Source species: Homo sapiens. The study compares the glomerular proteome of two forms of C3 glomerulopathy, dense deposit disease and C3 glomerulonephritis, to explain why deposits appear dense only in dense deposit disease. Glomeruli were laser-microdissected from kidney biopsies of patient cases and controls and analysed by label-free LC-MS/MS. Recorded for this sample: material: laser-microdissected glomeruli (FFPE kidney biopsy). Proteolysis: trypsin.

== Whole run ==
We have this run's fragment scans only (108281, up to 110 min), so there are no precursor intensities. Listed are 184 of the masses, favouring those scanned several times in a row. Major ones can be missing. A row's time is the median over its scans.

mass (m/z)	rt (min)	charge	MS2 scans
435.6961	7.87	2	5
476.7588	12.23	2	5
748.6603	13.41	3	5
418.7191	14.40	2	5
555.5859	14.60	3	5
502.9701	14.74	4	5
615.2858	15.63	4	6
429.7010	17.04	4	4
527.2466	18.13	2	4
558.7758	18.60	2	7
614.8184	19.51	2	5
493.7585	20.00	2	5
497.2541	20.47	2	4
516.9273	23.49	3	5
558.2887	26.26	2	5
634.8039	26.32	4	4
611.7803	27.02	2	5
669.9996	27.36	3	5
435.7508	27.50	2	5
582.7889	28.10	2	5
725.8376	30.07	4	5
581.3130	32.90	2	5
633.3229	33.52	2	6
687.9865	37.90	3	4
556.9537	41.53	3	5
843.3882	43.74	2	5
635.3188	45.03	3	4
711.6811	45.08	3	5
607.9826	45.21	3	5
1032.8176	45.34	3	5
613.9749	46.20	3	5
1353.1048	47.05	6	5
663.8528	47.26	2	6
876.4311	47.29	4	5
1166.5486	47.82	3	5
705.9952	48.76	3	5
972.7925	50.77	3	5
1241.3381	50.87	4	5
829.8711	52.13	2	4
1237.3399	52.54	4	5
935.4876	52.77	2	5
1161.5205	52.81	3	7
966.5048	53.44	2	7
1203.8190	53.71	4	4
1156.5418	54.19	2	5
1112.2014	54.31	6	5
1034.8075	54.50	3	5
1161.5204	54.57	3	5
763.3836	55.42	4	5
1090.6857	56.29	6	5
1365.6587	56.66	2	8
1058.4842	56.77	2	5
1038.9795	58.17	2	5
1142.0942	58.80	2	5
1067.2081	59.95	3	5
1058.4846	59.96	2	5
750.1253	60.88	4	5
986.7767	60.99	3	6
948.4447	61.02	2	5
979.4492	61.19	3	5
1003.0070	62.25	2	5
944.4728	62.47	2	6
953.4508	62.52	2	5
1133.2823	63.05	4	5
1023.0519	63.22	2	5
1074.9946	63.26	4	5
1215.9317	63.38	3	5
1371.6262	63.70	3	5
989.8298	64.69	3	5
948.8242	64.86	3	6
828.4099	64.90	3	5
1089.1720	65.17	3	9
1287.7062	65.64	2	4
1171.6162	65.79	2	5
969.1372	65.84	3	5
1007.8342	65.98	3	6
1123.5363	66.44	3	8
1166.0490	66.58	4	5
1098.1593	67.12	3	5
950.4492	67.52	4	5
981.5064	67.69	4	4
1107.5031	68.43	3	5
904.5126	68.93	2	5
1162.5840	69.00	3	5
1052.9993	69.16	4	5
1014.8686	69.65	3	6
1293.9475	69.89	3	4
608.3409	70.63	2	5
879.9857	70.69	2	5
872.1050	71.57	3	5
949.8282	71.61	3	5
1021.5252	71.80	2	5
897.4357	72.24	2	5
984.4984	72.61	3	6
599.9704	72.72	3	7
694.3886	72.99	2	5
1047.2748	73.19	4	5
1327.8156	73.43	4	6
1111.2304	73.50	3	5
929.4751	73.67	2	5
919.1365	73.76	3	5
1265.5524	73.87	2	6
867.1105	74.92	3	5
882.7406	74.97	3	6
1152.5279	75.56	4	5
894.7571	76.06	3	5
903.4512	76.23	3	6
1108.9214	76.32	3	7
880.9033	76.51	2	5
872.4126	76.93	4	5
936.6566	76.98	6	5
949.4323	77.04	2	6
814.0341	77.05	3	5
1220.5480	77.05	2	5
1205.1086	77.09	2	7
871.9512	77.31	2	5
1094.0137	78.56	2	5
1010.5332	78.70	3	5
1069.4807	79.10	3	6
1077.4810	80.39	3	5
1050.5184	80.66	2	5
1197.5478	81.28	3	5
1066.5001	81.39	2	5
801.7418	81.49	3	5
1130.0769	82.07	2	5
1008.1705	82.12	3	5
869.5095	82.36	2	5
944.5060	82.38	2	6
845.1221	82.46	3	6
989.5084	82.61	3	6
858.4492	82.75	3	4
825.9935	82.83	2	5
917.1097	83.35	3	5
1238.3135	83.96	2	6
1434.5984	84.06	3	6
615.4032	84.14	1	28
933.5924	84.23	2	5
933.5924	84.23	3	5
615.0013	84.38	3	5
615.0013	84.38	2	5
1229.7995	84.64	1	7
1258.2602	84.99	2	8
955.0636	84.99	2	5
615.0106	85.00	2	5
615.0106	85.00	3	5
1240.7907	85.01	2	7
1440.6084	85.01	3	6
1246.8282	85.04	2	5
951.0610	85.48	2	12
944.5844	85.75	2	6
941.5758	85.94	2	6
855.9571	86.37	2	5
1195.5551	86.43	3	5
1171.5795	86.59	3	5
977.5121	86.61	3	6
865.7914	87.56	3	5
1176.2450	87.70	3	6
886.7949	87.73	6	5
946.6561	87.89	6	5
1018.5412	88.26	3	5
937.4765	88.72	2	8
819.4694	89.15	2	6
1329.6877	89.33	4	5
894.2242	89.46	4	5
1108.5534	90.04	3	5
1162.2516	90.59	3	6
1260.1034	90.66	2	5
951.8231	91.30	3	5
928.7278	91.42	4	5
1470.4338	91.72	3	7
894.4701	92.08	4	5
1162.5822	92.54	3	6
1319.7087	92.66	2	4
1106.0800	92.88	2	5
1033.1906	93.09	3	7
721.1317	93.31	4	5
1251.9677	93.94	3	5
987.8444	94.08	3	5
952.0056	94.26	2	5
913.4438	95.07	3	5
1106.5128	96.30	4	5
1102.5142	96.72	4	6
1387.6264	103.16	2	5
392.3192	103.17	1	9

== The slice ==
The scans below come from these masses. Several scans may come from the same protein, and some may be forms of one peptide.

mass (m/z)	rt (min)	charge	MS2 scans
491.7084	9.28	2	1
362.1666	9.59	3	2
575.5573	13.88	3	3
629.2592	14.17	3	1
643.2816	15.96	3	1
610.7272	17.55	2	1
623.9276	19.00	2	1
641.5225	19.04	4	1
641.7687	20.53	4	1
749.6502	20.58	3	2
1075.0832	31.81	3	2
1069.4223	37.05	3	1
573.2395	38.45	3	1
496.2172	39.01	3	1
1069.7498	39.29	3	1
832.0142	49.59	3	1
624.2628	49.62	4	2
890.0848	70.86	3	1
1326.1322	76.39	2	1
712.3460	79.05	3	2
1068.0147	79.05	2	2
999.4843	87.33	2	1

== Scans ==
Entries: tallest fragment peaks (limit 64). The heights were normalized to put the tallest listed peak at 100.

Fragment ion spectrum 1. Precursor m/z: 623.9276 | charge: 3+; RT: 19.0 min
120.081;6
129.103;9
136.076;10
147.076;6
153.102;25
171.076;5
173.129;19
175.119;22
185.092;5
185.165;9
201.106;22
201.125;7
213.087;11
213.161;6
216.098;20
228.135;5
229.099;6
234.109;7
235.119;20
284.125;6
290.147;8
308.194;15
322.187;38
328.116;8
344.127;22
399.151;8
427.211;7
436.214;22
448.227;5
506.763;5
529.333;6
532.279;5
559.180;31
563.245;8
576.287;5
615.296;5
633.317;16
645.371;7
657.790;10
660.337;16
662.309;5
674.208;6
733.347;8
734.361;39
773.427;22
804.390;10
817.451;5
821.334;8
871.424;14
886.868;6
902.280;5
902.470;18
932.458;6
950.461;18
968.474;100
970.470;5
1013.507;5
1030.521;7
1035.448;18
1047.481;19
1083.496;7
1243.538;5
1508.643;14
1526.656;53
Assigned peaks: 175.119: y1, 185.092: int. DP-CO, 201.106: a2, 213.087: int. DP, 229.099: b2, 235.119: int. PH, 284.125: int. PDA, 328.116: int. DPD, 344.127: b3, 399.151: int. DPDA, 427.211: y7-H2O^2+, 436.214: y7^2+, 448.227: y3, 559.180: int. PDAC(cam)D, 576.287: y4, 633.317: y5, 657.790: y11^2+, 734.361: y6, 821.334: y14^2+, 871.424: y7, 886.868: y15^2+, 950.461: y8-H2O, 968.474: y8, 1083.496: y9, 1243.538: y10, 1508.643: y13-H2O, 1526.656: y13
Interpretation: PMDPDAC(cam)DPHTGQC(cam)LR, probability 0.99

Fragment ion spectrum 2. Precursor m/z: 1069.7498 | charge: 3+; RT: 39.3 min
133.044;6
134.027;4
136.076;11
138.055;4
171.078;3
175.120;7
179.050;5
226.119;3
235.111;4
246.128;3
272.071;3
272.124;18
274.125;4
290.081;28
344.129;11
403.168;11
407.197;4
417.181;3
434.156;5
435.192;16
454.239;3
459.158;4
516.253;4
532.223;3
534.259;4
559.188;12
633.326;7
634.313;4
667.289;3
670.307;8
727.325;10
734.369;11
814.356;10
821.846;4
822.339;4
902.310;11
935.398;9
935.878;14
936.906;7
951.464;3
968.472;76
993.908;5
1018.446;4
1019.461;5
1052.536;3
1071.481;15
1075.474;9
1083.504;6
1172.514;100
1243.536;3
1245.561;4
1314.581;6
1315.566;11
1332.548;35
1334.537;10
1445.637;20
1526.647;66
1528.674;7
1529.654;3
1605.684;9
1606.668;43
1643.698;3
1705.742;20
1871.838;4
Relative to scan 1, this peptide measures about 1337.47 Da heavier. The peaks in common include scan 1's y1, y5, y6, y8, y9, y10 and y13.
Assigned peaks: 133.044: a1, 175.120: y1, 272.071: b2-H2O, 290.081: b2, 344.129: int. DPM, 403.168: b3, 459.158: int. DPMD, 559.188: int. PDAC(cam)D, 633.326: y5, 734.369: y6, 935.398: y16^2+, 951.464: y8-NH3, 968.472: y8, 1083.504: y9, 1243.536: y10, 1314.581: y11, 1526.647: y13
Interpretation: C(cam)Q(deam)LC(cam)EC(cam)SGNIDPMDPDAC(cam)DPHTGQC(cam)LR, probability 0.90

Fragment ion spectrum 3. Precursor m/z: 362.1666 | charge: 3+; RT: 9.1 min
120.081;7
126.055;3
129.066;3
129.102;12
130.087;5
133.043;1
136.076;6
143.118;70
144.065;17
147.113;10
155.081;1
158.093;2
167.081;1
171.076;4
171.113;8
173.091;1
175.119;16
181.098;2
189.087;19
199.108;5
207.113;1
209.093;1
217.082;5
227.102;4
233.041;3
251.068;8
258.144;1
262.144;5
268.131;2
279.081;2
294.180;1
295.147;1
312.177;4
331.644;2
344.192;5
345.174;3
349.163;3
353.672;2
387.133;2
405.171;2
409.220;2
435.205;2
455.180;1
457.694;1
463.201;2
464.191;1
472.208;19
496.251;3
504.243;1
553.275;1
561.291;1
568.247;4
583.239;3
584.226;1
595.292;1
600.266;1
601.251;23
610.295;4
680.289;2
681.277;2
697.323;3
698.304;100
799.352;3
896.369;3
Assigned peaks: 133.043: C(cam) immonium, 143.118: a2, 158.093: y1-NH3, 171.113: b2, 175.119: y1, 181.098: int. TP-H2O, 189.087: int. DT-CO, 199.108: int. TP, 217.082: int. DT, 227.102: int. PQ(deam), 258.144: a3, 268.131: b3-H2O, 312.177: y2, 387.133: int. PQ(deam)C(cam), 455.180: y3-NH3, 457.694: y7^2+, 472.208: y3, 583.239: y4-H2O, 584.226: y4-NH3, 601.251: y4, 681.277: y5-NH3, 698.304: y5, 799.352: y6, 896.369: y7-H2O
Interpretation: GIDTPQ(deam)C(cam)HR, probability 0.99

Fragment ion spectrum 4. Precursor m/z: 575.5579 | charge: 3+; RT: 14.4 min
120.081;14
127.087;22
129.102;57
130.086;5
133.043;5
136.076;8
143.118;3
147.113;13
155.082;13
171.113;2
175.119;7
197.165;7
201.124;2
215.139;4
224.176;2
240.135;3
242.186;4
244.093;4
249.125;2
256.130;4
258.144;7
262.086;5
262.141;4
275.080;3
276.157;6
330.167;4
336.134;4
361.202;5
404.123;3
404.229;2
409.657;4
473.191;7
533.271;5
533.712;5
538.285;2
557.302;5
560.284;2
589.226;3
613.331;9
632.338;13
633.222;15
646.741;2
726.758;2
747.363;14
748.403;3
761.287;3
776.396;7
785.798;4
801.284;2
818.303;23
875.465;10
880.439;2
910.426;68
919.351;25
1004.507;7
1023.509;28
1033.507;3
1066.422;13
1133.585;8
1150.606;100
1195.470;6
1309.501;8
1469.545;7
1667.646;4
Assigned peaks: 120.081: F immonium, 127.087: a2, 133.043: C(cam) immonium, 155.082: b2, 175.119: y1, 256.130: b3, 404.123: int. C(cam)NE, 409.657: y6^2+, 533.712: y8^2+, 589.226: y9-H2O^2+, 646.741: y10-NH3^2+, 726.758: y11-NH3^2+, 761.287: y5, 785.798: y12^2+, 801.284: y6-NH3, 818.303: y6, 919.351: y7, 1066.422: y8, 1195.470: y9, 1309.501: y10, 1469.545: y11, 1667.646: y13
Interpretation: GPTC(cam)NEFTGQ(deam)C(cam)HC(cam)R, probability 0.35; alternatively GPTC(cam)NEFTGQC(cam)HC(cam)R(cit), probability 0.25
Too few site-determining ions to place the modification firmly.

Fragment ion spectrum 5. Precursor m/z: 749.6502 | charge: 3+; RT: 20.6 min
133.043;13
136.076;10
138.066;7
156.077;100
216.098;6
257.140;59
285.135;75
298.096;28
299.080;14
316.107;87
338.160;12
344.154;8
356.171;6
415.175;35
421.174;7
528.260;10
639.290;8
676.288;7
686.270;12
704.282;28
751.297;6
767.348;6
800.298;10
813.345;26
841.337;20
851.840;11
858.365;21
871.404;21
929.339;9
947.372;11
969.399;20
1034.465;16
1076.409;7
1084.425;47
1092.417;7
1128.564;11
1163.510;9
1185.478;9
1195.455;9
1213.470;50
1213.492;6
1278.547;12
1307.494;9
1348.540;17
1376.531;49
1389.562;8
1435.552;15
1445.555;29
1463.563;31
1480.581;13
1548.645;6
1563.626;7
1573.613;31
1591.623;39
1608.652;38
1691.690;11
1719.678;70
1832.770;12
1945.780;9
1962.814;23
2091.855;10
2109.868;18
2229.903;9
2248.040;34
Assigned peaks: 133.043: C(cam) immonium, 136.076: Y immonium, 138.066: y1-H2O, 156.077: y1, 216.098: int. SQ, 257.140: a2, 285.135: b2, 298.096: y2-H2O, 316.107: y2, 338.160: b3-H2O, 344.154: int. SQQ, 356.171: b3, 415.175: y3, 421.174: b7^2+, 528.260: y4, 639.290: y5-NH3, 676.288: a6, 686.270: b6-H2O, 704.282: b6, 767.348: y6-NH3, 813.345: a7, 841.337: b7, 871.404: y7, 969.399: b8, 1034.465: y8, 1084.425: b9, 1163.510: y9, 1185.478: a10, 1195.455: b10-H2O, 1213.470: b10, 1278.547: y10, 1348.540: a11, 1376.531: b11, 1389.562: y11-NH3, 1445.555: b12-H2O, 1463.563: b12, 1563.626: a13, 1573.613: b13-H2O, 1591.623: b13, 1691.690: a14, 1719.678: b14, 1832.770: b15, 1945.780: y16-NH3, 1962.814: y16, 2091.855: b17, 2109.868: y17
Interpretation: HFATSC(cam)HQDEYSQQIVC(cam)H, probability 0.99

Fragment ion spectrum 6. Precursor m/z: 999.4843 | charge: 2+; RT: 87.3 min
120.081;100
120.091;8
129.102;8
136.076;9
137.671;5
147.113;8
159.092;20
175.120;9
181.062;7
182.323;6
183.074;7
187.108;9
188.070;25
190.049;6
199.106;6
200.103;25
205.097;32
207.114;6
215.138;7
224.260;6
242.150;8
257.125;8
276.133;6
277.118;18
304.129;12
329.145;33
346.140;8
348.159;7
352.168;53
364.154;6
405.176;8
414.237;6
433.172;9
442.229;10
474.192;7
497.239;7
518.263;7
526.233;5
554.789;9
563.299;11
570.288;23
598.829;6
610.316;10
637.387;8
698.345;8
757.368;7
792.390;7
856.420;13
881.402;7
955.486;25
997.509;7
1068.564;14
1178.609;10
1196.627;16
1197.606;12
Assigned peaks: 120.081: F immonium, 159.092: W immonium, 183.074: b2-NH3, 200.103: b2, 205.097: y1, 242.150: int. LQ, 257.125: int. QQ, 276.133: int. GAF, 277.118: int. FE, 329.145: b3, 352.168: y2, 405.176: int. GAFE, 414.237: a4, 442.229: b4, 526.233: y4, 570.288: b5, 698.345: b6, 856.420: b8, 955.486: b9, 1068.564: b10, 1178.609: b12-H2O, 1196.627: b12
Interpretation: AQELQQTGVLGAFESSFW, probability 0.99

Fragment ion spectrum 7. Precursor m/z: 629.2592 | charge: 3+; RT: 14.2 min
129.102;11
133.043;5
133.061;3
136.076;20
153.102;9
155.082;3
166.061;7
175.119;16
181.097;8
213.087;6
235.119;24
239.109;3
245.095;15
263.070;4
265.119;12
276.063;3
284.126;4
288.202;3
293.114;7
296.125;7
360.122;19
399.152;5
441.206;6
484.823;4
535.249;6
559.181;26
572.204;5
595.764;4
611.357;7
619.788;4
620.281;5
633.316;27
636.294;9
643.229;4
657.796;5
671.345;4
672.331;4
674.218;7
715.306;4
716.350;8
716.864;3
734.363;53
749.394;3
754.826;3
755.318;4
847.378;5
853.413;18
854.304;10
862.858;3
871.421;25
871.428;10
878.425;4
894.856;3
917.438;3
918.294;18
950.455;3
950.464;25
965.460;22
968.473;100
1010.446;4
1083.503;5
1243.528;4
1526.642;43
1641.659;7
Against scan 1, this peptide measures about 15.99 Da heavier. Shared peaks include that scan's y5, y6, y7, y8, y9, y10, y11^2+ and y13. Moved by the same mass, divided by the ion's charge: scan 1's b2 to 245.095, b3 to 360.122, y15^2+ to 894.856.
Assigned peaks: 133.043: C(cam) immonium, 175.119: y1, 181.097: b2-CH4SO, 213.087: int. DP, 235.119: int. PH, 245.095: b2, 263.070: int. M(ox)D, 276.063: int. C(cam)D, 284.126: int. PDA, 288.202: y2, 296.125: b3-CH4SO, 360.122: b3, 399.152: int. DPDA, 559.181: int. PDAC(cam)D, 572.204: b5, 633.316: y5, 643.229: b6, 657.796: y11^2+, 715.306: y12^2+, 716.350: y6-H2O, 734.363: y6, 754.826: y13-H2O^2+, 755.318: y13-NH3^2+, 853.413: y7-H2O, 854.304: b8-CH4SO, 862.858: y15-CH4SO^2+, 871.421: y7, 894.856: y15^2+, 918.294: b8, 950.464: y8-H2O, 968.473: y8, 1083.503: y9, 1243.528: y10, 1526.642: y13, 1641.659: y14
Interpretation: PM(ox)DPDAC(cam)DPHTGQC(cam)LR, probability 0.90; alternatively P(ox)MDPDAC(cam)DPHTGQC(cam)LR, probability 0.05
Too few site-determining ions to place the modification firmly.

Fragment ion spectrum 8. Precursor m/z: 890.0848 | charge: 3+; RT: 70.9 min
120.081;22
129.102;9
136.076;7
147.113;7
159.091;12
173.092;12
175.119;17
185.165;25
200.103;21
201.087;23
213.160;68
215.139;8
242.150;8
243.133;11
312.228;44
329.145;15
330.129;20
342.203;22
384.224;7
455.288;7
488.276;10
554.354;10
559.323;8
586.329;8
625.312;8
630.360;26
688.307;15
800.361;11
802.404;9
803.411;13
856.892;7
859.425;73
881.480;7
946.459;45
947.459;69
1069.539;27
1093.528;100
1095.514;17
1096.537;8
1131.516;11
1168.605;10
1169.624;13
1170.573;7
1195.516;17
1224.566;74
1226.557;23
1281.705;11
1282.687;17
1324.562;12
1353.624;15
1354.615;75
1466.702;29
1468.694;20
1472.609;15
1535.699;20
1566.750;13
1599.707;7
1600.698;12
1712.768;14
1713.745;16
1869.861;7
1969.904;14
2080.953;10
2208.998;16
Assigned peaks: 120.081: F immonium, 129.102: y1-H2O, 147.113: y1, 159.091: W immonium, 173.092: a2, 201.087: b2, 330.129: b3, 688.307: y5, 800.361: y13^2+, 856.892: y14^2+, 1069.539: b10, 1131.516: y9-CH4SO, 1195.516: y9, 1324.562: y10, 1535.699: y13-CH4SO, 1599.707: y13, 1600.698: y13 isotope, 1712.768: y14, 1969.904: y17, 2080.953: y18-NH3, 2208.998: y19-NH3
Interpretation: AQ(deam)ELQQTGVLGAFESSFWHM(ox)QEK, probability 0.55; alternatively AQELQ(deam)QTGVLGAFESSFWHM(ox)QEK, probability 0.15; alternatively AQELQQ(deam)TGVLGAFESSFWHM(ox)QEK, probability 0.15
Too few site-determining ions to place the modification firmly.

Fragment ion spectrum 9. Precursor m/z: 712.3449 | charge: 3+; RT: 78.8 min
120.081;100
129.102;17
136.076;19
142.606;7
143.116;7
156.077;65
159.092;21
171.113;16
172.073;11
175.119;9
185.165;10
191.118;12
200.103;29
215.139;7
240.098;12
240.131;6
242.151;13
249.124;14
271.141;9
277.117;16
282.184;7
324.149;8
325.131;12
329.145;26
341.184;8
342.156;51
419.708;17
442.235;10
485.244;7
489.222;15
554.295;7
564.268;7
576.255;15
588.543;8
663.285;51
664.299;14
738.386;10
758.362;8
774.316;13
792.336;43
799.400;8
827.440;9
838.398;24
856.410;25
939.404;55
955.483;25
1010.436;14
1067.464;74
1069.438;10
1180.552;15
Relative to scan 6, this peptide measures about 137.06 Da heavier. Recurring here: scan 6's b2, b3, b4, b8 and b9. Shifted by that mass: that scan's y1 to 342.156 (y2 here), y2 to 489.222 (y3 here), y4 to 663.285 (y5 here).
Assigned peaks: 120.081: F immonium, 143.116: int. LG-CO, 156.077: y1, 159.092: W immonium, 171.113: int. LG, 200.103: b2, 242.151: int. LQ, 249.124: int. FE-CO, 277.117: int. FE, 329.145: b3, 342.156: y2, 442.235: b4, 489.222: y3, 576.255: y4, 663.285: y5, 774.316: y6-H2O, 792.336: y6, 799.400: b7, 838.398: b8-H2O, 856.410: b8, 939.404: y7, 955.483: b9, 1010.436: y8, 1067.464: y9, 1180.552: y10
Interpretation: AQELQQTGVLGAFESSFWH, probability 0.99

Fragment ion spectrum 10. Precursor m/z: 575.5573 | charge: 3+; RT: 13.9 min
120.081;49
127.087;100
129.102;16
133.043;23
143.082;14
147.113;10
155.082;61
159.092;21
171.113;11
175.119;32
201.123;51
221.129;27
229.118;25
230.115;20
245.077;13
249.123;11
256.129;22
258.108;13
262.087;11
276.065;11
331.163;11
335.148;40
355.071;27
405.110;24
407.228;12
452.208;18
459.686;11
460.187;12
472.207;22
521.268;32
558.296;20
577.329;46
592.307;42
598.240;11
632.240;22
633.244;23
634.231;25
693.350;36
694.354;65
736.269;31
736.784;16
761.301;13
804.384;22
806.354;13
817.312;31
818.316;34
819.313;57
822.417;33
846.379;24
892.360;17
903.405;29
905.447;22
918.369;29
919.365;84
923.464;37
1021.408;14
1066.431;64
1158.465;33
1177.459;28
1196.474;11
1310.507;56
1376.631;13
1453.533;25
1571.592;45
Assigned peaks: 120.081: F immonium, 127.087: a2, 133.043: C(cam) immonium, 155.082: b2, 175.119: y1, 256.129: b3, 335.148: y2, 460.187: y7^2+, 472.207: y3, 598.240: y9^2+, 632.240: y4, 818.316: y6, 919.365: y7, 1066.431: y8, 1177.459: y9-H2O
Interpretation: GPTC(cam)NEFTGQ(deam)C(cam)HC(cam)R, probability 0.85; alternatively GPTC(cam)N(deam)EFTGQC(cam)HC(cam)R, probability 0.05
Too few site-determining ions to place the modification firmly.

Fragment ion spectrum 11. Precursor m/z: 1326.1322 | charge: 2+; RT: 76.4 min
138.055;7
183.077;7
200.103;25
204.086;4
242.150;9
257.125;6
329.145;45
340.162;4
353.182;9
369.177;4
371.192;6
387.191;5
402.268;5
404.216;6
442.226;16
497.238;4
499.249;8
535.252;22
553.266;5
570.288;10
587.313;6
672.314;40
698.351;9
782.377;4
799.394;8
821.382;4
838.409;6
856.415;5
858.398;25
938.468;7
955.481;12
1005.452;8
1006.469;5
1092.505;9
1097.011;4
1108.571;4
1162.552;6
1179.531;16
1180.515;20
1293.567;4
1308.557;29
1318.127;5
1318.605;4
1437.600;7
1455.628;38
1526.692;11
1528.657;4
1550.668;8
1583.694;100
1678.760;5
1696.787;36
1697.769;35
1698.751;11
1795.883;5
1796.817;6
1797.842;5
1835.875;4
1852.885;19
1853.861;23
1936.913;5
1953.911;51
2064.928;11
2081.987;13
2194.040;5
Against scan 9, the neutral mass is about 516.24 Da heavier. Recurring here: scan 9's b2, b3, b4, b7, b8 and b9. Moved by the same mass: scan 9's y1 to 672.314 (y5 here), y2 to 858.398 (y6 here), y3 to 1005.452 (y7 here), y4 to 1092.505 (y8 here), y5 to 1179.531 (y9 here).
Assigned peaks: 183.077: b2-NH3, 200.103: b2, 242.150: int. LQ, 257.125: int. QQ, 329.145: b3, 353.182: int. QEL-H2O, 371.192: int. QEL, 387.191: y3-NH3, 404.216: y3, 442.226: b4, 499.249: int. QELQ, 535.252: y4, 553.266: b5-NH3, 570.288: b5, 672.314: y5, 698.351: b6, 782.377: b7-NH3, 799.394: b7, 838.409: b8-H2O, 856.415: b8, 858.398: y6, 938.468: b9-NH3, 955.481: b9, 1005.452: y7, 1092.505: y8, 1097.011: y19-NH3^2+, 1108.571: b11-NH3, 1179.531: y9, 1308.557: y10, 1437.600: y11-H2O, 1455.628: y11, 1526.692: y12, 1583.694: y13, 1678.760: y14-H2O, 1696.787: y14, 1795.883: y15, 1835.875: y16-NH3, 1852.885: y16, 1936.913: y17-NH3, 1953.911: y17, 2064.928: y18-NH3, 2081.987: y18
Interpretation: AQELQQTGVLGAFESSFWHMQEK, probability 0.99

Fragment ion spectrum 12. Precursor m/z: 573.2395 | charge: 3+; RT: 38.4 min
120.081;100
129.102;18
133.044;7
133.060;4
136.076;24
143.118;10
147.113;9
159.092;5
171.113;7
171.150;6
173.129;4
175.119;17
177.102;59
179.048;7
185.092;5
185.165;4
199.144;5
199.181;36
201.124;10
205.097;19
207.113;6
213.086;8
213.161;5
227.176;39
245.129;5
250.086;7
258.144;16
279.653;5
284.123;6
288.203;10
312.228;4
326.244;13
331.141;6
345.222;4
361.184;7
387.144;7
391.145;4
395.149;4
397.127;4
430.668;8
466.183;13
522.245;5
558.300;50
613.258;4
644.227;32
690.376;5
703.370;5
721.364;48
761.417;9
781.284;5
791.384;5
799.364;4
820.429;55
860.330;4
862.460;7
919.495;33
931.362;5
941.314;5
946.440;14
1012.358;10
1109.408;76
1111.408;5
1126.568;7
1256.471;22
Assigned peaks: 120.081: F immonium, 133.044: C(cam) immonium, 177.102: a2, 179.048: y1, 205.097: b2, 250.086: y2, 258.144: int. SGI, 331.141: b4-H2O, 387.144: y3, 391.145: y6^2+, 395.149: int. C(cam)HP, 466.183: int. PAC(cam)H, 644.227: y5, 781.284: y6, 941.314: y7, 1012.358: y8, 1109.408: y9, 1256.471: y10
Interpretation: GFSGIFPAC(cam)HPC(cam)HAC(cam), probability 0.99

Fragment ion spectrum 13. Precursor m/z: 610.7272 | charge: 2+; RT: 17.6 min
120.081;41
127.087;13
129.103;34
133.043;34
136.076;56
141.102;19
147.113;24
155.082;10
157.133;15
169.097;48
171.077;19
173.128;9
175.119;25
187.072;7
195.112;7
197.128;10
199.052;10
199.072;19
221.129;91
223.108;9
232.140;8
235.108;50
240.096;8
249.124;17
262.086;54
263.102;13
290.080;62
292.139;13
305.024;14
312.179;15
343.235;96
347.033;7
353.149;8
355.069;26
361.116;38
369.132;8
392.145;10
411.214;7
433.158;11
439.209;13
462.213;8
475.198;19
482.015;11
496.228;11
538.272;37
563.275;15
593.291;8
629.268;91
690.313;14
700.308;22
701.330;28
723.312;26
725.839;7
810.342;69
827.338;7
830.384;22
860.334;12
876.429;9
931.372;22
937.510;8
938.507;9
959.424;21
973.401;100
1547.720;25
Assigned peaks: 120.081: F immonium, 133.043: a1, 262.086: a2, 290.080: b2, 292.139: int. PGH, 361.116: b3, 433.158: b8-H2O^2+, 439.209: int. PGHF, 475.198: y4, 496.228: int. PGHFG, 629.268: y6, 700.308: y7, 860.334: y8, 931.372: y9
Interpretation: C(cam)EAC(cam)APGHFGD, probability 0.99

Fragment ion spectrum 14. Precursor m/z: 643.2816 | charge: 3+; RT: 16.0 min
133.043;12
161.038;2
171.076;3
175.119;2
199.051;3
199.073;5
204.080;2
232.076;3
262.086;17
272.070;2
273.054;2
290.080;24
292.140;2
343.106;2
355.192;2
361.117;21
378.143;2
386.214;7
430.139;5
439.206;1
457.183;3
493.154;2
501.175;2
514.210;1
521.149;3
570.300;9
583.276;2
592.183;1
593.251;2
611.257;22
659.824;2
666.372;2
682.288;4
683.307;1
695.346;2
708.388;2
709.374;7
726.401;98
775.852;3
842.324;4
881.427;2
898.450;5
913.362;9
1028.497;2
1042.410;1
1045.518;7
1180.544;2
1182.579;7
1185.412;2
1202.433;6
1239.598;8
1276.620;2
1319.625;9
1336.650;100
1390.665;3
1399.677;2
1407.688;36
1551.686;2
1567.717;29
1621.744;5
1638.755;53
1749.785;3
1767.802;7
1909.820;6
Against scan 13, this peptide measures about 707.38 Da heavier. Recurring here: that scan's b2 and b3. Shifted by that mass: scan 13's y4 to 1182.579 (y11 here), y6 to 1336.650 (y13 here), y7 to 1407.688 (y14 here), y8 to 1567.717 (y15 here), y9 to 1638.755 (y16 here).
Assigned peaks: 133.043: a1, 175.119: y1, 204.080: int. AC(cam)-CO, 232.076: int. AC(cam), 262.086: a2, 272.070: b2-H2O, 290.080: b2, 292.140: int. PGH, 343.106: b3-H2O, 355.192: y7-NH3^2+, 361.117: b3, 386.214: y4, 439.206: int. PGHF, 457.183: int. HFGD, 493.154: a4, 521.149: b4, 583.276: y11-NH3^2+, 592.183: b5, 611.257: int. PGHFGD, 659.824: y13-H2O^2+, 695.346: y14-H2O^2+, 708.388: y7-H2O, 709.374: y7-NH3, 726.401: y7, 775.852: y15-NH3^2+, 881.427: y9-NH3, 898.450: y9, 1028.497: y10-NH3, 1045.518: y10, 1182.579: y11, 1202.433: b11, 1239.598: y12, 1319.625: y13-NH3, 1336.650: y13, 1390.665: y14-NH3, 1407.688: y14, 1567.717: y15, 1638.755: y16, 1749.785: y17-H2O, 1767.802: y17
Interpretation: C(cam)EAC(cam)APGHFGDPSRPGGR, probability 0.99

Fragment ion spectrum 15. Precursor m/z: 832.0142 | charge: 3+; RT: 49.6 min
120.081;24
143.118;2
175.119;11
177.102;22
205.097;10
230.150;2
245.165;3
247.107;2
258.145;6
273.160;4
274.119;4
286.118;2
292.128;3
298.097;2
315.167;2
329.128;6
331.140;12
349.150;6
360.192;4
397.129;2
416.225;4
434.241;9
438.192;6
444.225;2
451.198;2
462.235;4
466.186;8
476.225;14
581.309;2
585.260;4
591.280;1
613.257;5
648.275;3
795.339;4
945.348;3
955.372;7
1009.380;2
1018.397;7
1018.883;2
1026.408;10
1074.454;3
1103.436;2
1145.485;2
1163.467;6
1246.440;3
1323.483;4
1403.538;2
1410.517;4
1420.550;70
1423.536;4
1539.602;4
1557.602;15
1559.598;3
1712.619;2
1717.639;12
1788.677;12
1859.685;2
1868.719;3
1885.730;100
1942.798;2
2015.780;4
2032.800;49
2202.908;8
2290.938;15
Compared with scan 12, the neutral mass is about 776.32 Da heavier. Recurring here: scan 12's b2. Moved by the same mass: scan 12's y1 to 955.372 (y7 here), y2 to 1026.408 (y8 here), y3 to 1163.467 (y9 here), y5 to 1420.550 (y11 here), y6 to 1557.602 (y12 here).
Assigned peaks: 120.081: F immonium, 175.119: y1, 177.102: a2, 205.097: b2, 258.145: int. SGI, 274.119: b3-H2O, 292.128: b3, 298.097: int. C(cam)H, 329.128: int. PAC(cam), 331.140: b4-H2O, 349.150: b4, 434.241: a5, 444.225: b5-H2O, 462.235: b5, 466.186: int. PAC(cam)H, 476.225: y3, 648.275: y5, 795.339: y6, 955.372: y7, 1009.380: y8-NH3, 1026.408: y8, 1163.467: y9, 1420.550: y11, 1539.602: y12-H2O, 1557.602: y12, 1717.639: y13, 1788.677: y14, 1868.719: y15-NH3, 1885.730: y15, 2015.780: y16-NH3, 2032.800: y16, 2202.908: y18
Interpretation: GFSGIFPAC(cam)HPC(cam)HAC(cam)FGDWDR, probability 0.99

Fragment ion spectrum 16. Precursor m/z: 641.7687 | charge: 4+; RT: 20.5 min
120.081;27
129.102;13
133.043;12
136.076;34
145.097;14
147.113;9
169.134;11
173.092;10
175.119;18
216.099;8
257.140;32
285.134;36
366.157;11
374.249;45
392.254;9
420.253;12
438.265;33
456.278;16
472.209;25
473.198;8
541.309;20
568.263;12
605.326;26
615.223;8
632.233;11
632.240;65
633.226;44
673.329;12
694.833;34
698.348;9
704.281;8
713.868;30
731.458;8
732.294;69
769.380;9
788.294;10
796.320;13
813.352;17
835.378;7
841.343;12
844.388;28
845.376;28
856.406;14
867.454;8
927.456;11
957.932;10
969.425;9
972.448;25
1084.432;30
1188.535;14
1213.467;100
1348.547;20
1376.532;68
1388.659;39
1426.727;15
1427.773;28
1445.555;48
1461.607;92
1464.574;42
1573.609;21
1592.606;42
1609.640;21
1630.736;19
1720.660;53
Compared with scan 5, this peptide measures about 317.12 Da heavier. Recurring here: that scan's b2, b6, b7, b9, b10 and b11. Moved by the same mass: that scan's y7 to 1188.535 (y9 here).
Assigned peaks: 120.081: F immonium, 133.043: C(cam) immonium, 136.076: Y immonium, 145.097: int. AT-CO, 173.092: int. AT, 175.119: y1, 257.140: a2, 285.134: b2, 366.157: y5^2+, 472.209: y3, 632.240: y4, 704.281: b6, 732.294: b12^2+, 788.294: b13-NH3^2+, 841.343: b7, 844.388: y6, 972.448: y7, 1084.432: b9, 1188.535: y9, 1213.467: b10, 1376.532: b11, 1445.555: b12-H2O, 1592.606: b13, 1720.660: b14
Interpretation: HFATSC(cam)HQDEYSQ(deam)QIVC(cam)HC(cam)R, probability 0.75; alternatively HFATSC(cam)HQDEYSQQ(deam)IVC(cam)HC(cam)R, probability 0.15
Too few site-determining ions to place the modification firmly.

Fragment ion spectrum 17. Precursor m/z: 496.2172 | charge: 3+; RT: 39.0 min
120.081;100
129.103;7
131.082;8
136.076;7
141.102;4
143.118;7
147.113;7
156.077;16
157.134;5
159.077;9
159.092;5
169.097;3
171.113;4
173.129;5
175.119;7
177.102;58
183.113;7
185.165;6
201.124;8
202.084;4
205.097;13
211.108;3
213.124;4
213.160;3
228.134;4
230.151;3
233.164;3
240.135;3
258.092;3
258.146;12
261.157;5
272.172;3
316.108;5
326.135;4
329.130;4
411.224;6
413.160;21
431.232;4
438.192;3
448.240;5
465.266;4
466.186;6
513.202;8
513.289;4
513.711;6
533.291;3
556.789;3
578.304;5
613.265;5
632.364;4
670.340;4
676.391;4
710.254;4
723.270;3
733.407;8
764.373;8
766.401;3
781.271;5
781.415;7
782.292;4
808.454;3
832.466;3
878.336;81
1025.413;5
Relative to scan 12, this peptide measures about 231.07 Da lighter. Recurring here: scan 12's b2. Moved by the same mass: that scan's y3 to 156.077 (y1 here), y5 to 413.160 (y3 here), y7 to 710.254 (y5 here), y9 to 878.336 (y7 here), y10 to 1025.413 (y8 here).
Assigned peaks: 120.081: F immonium, 141.102: int. PA-CO, 143.118: int. GI-CO, 156.077: y1, 169.097: int. PA, 171.113: int. GI, 177.102: a2, 205.097: b2, 240.135: int. SGI-H2O, 258.092: int. PC(cam), 258.146: int. SGI, 316.108: y2, 329.130: int. PAC(cam), 413.160: y3, 466.186: int. PAC(cam)H, 513.202: y8^2+, 710.254: y5, 723.270: int. PAC(cam)HPC(cam), 878.336: y7, 1025.413: y8
Interpretation: GFSGIFPAC(cam)HPC(cam)H, probability 0.99

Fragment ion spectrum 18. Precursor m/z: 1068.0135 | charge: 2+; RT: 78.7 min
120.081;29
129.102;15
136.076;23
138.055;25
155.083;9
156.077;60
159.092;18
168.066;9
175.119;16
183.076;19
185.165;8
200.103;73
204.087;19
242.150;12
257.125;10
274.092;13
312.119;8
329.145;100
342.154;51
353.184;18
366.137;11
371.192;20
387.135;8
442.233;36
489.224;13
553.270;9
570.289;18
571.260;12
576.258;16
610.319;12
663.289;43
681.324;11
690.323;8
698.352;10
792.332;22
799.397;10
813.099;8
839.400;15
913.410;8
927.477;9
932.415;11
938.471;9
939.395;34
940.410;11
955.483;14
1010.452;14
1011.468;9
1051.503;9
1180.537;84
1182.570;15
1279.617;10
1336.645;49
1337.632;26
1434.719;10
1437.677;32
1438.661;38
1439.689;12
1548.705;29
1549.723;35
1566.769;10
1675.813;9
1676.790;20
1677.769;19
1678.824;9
The same neutral mass as scan 9, in a different charge state and at about the same time. Shared peaks include that scan's y2, y3, y4, y5, y6, y7, y8 and y10.
Assigned peaks: 120.081: F immonium, 156.077: y1, 159.092: W immonium, 183.076: b2-NH3, 200.103: b2, 242.150: int. LQ, 257.125: int. QQ, 312.119: b3-NH3, 329.145: b3, 342.154: y2, 353.184: int. QEL-H2O, 371.192: int. QEL, 442.233: b4, 489.224: y3, 553.270: b5-NH3, 570.289: b5, 576.258: y4, 663.289: y5, 681.324: b6-NH3, 698.352: b6, 792.332: y6, 799.397: b7, 839.400: b8-NH3, 938.471: b9-NH3, 939.395: y7, 955.483: b9, 1010.452: y8, 1180.537: y10, 1279.617: y11, 1336.645: y12, 1437.677: y13, 1548.705: y14-NH3, 1675.813: y15-H2O, 1676.790: y15-NH3
Interpretation: AQELQQTGVLGAFESSFWH, probability 0.99

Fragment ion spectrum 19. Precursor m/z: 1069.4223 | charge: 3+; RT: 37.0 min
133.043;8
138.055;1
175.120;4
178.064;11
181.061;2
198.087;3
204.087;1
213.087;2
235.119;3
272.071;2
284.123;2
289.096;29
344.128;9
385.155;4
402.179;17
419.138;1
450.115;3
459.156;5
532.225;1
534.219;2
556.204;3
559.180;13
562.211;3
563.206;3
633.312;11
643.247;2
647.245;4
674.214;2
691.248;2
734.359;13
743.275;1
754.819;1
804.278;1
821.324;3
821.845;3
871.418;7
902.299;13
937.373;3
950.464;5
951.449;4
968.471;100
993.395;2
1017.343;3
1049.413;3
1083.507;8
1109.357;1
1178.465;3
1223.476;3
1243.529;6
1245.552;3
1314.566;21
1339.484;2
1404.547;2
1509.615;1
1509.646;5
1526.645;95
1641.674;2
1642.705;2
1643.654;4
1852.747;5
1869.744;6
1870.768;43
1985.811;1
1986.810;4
Relative to scan 2, the neutral mass is about 0.98 Da lighter. Recurring here: scan 2's y1, y5, y6, y8, y9, y10, y11 and y13. Moved by the same mass: scan 2's b2 to 289.096, b3 to 402.179.
Assigned peaks: 133.043: a1, 175.120: y1, 213.087: int. DP, 235.119: int. PH, 272.071: b2-NH3, 284.123: int. PDA, 289.096: b2, 344.128: int. DPM, 385.155: b3-NH3, 402.179: b3, 459.156: int. DPMD, 534.219: a4, 556.204: int. PMDPD, 559.180: int. PDAC(cam)D, 562.211: b4, 633.312: y5, 691.248: b5, 734.359: y6, 754.819: y13-H2O^2+, 871.418: y7, 950.464: y8-H2O, 951.449: y8-NH3, 968.471: y8, 1083.507: y9, 1243.529: y10, 1314.566: y11, 1509.615: y13-NH3, 1526.645: y13, 1641.674: y14, 1852.747: y16-NH3
Interpretation: C(cam)QLC(cam)EC(cam)SGNIDPMDPDAC(cam)DPHTGQC(cam)LR, probability 0.99

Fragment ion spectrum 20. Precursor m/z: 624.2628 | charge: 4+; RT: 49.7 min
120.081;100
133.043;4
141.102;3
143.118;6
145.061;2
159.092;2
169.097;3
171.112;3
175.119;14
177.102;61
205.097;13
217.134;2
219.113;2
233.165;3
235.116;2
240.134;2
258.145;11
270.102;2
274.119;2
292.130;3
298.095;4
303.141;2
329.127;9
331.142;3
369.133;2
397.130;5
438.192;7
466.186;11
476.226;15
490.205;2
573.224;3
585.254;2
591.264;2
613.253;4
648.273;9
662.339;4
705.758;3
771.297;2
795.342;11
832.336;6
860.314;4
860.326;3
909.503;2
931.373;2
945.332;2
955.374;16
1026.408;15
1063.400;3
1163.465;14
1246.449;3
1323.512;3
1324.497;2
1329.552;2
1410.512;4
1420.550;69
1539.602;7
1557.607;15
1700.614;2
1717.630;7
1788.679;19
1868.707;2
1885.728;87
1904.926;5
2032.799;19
The same neutral mass as scan 15, in a different charge state and at about the same time. The peaks in common include that scan's y8, y9, y11, y12, y13, y14, y15 and y16.
Assigned peaks: 120.081: F immonium, 133.043: C(cam) immonium, 141.102: int. PA-CO, 143.118: int. GI-CO, 145.061: int. SG, 159.092: W immonium, 169.097: int. PA, 171.112: int. GI, 175.119: y1, 177.102: a2, 205.097: b2, 240.134: int. SGI-H2O, 258.145: int. SGI, 270.102: int. C(cam)H-CO, 274.119: b3-H2O, 292.130: b3, 298.095: int. C(cam)H, 329.127: int. PAC(cam), 331.142: b4-H2O, 369.133: int. AC(cam)H, 466.186: int. PAC(cam)H, 476.226: y3, 573.224: y13^3+, 648.273: y5, 795.342: y6, 955.374: y7, 1026.408: y8, 1163.465: y9, 1323.512: y10, 1420.550: y11, 1539.602: y12-H2O, 1557.607: y12, 1700.614: y13-NH3, 1717.630: y13, 1788.679: y14, 1868.707: y15-NH3, 1885.728: y15, 2032.799: y16
Interpretation: GFSGIFPAC(cam)HPC(cam)HAC(cam)FGDWDR, probability 0.99

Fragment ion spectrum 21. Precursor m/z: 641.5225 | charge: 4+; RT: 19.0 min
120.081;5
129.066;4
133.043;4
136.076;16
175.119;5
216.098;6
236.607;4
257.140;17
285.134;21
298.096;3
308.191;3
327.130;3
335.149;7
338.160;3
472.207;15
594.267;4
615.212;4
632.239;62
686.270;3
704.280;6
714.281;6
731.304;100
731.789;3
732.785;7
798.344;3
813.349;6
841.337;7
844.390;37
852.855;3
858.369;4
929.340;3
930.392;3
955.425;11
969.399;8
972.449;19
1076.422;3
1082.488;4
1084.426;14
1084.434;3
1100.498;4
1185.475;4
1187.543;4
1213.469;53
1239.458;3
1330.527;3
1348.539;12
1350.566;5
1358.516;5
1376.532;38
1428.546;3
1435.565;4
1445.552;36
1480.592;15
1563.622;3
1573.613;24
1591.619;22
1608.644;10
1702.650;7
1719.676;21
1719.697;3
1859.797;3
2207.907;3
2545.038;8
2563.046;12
Against scan 5, this peptide measures about 316.13 Da heavier. Recurring here: scan 5's b6, b7, b8, b9, b10, b11, b13 and b14. Moved by the same mass: that scan's y1 to 472.207 (y3 here), y2 to 632.239 (y4 here), y3 to 731.304 (y5 here), y4 to 844.390 (y6 here), y7 to 1187.543 (y9 here).
Assigned peaks: 120.081: F immonium, 133.043: C(cam) immonium, 136.076: Y immonium, 175.119: y1, 216.098: int. SQ, 236.607: y3^2+, 257.140: a2, 285.134: b2, 298.096: int. C(cam)H, 335.149: y2, 338.160: b3-H2O, 472.207: y3, 594.267: y9^2+, 615.212: y4-NH3, 632.239: y4, 686.270: b6-H2O, 704.280: b6, 714.281: y5-NH3, 731.304: y5, 813.349: a7, 841.337: b7, 844.390: y6, 930.392: y14^2+, 955.425: y7-NH3, 969.399: b8, 972.449: y7, 1084.426: b9, 1100.498: y8, 1185.475: a10, 1187.543: y9, 1213.469: b10, 1348.539: a11, 1358.516: b11-H2O, 1376.532: b11, 1445.552: b12-H2O, 1563.622: a13, 1573.613: b13-H2O, 1591.619: b13, 1702.650: b14-NH3, 1719.676: b14, 1859.797: y14, 2207.907: y17, 2563.046: precursor
Interpretation: HFATSC(cam)HQDEYSQQIVC(cam)HC(cam)R, probability 0.99

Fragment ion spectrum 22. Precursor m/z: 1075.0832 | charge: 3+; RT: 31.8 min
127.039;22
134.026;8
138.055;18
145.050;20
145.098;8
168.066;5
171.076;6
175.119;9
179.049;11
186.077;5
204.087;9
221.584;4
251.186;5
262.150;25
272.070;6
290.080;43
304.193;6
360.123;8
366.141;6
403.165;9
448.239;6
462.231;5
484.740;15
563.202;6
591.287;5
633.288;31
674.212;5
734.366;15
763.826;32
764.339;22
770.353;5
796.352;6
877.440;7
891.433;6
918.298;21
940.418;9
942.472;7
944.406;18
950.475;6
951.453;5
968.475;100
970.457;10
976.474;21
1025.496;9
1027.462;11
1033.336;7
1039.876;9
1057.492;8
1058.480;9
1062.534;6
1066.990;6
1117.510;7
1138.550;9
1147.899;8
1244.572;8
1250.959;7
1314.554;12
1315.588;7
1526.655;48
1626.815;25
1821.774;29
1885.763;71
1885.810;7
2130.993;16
Assigned peaks: 175.119: y1, 272.070: b2-H2O, 290.080: b2, 360.123: int. DP(ox)M, 403.165: b3, 448.239: y3, 484.740: y8^2+, 563.202: b4, 734.366: y6, 763.826: y13^2+, 950.475: y8-H2O, 951.453: y8-NH3, 968.475: y8, 1314.554: y11, 1526.655: y13, 1885.763: y16
Interpretation: C(cam)Q(deam)LC(cam)EC(cam)SGNIDP(ox)MDPDAC(cam)DPHTGQC(cam)LR, probability 0.45; alternatively C(cam)Q(deam)LC(cam)EC(cam)SGNIDPM(ox)DPDAC(cam)DPHTGQC(cam)LR, probability 0.45
Too few site-determining ions to place the modification firmly.

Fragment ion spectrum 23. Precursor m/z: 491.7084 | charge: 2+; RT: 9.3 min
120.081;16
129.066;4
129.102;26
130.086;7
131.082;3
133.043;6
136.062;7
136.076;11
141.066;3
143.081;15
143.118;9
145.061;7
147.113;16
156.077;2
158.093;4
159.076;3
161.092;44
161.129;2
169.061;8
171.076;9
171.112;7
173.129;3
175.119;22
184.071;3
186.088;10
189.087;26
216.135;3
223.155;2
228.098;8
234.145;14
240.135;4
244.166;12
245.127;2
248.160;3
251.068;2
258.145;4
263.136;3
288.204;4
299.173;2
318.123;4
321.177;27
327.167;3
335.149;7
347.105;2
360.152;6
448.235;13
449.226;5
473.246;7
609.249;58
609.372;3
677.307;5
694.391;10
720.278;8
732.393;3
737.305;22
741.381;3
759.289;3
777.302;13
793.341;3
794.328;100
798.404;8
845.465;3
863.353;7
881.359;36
Assigned peaks: none made
Interpretation: no reliable match

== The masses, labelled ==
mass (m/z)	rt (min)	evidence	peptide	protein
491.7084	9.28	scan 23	unlabelled	-
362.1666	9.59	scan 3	GIDTPQ(deam)C(cam)HR	LAMB2
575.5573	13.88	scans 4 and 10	GPTC(cam)NEFTGQ(deam)C(cam)HC(cam)R (site uncertain)	LAMB2
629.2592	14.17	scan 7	PM(ox)DPDAC(cam)DPHTGQC(cam)LR (site uncertain)	LAMB2
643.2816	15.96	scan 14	C(cam)EAC(cam)APGHFGDPSRPGGR	LAMB2
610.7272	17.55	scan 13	C(cam)EAC(cam)APGHFGD	LAMB2
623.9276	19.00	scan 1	PMDPDAC(cam)DPHTGQC(cam)LR	LAMB2
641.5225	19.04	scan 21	HFATSC(cam)HQDEYSQQIVC(cam)HC(cam)R	LAMB2
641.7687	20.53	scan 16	HFATSC(cam)HQDEYSQ(deam)QIVC(cam)HC(cam)R (site uncertain)	LAMB2
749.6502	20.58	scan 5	HFATSC(cam)HQDEYSQQIVC(cam)H	LAMB2
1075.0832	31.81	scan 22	C(cam)Q(deam)LC(cam)EC(cam)SGNIDP(ox)MDPDAC(cam)DPHTGQC(cam)LR (site uncertain)	LAMB2
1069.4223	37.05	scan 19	C(cam)QLC(cam)EC(cam)SGNIDPMDPDAC(cam)DPHTGQC(cam)LR	LAMB2
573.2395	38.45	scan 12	GFSGIFPAC(cam)HPC(cam)HAC(cam)	LAMB2
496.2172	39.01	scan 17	GFSGIFPAC(cam)HPC(cam)H	LAMB2
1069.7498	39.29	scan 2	C(cam)Q(deam)LC(cam)EC(cam)SGNIDPMDPDAC(cam)DPHTGQC(cam)LR	LAMB2
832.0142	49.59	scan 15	GFSGIFPAC(cam)HPC(cam)HAC(cam)FGDWDR	LAMB2
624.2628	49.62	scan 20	GFSGIFPAC(cam)HPC(cam)HAC(cam)FGDWDR	LAMB2
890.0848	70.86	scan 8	AQ(deam)ELQQTGVLGAFESSFWHM(ox)QEK (site uncertain)	LAMB2
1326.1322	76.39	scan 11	AQELQQTGVLGAFESSFWHMQEK	LAMB2
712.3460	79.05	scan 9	AQELQQTGVLGAFESSFWH	LAMB2
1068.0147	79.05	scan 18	AQELQQTGVLGAFESSFWH	LAMB2
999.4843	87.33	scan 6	AQELQQTGVLGAFESSFW	LAMB2

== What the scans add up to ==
- Scans 1, 2, 3, 5, 6, 7, 8, 9, 10, 11, 12, 13, 14, 15, 16, 17, 18, 19, 20, 21 and 22: 14 peptides of Laminin subunit beta-2 (LAMB2, P55268). These scans cover residues 938-957, 965-1009, 1104-1117, 1149-1157, 1179-1199 and 1215-1237 of its 1798 residues. Scan 4 may belong here too.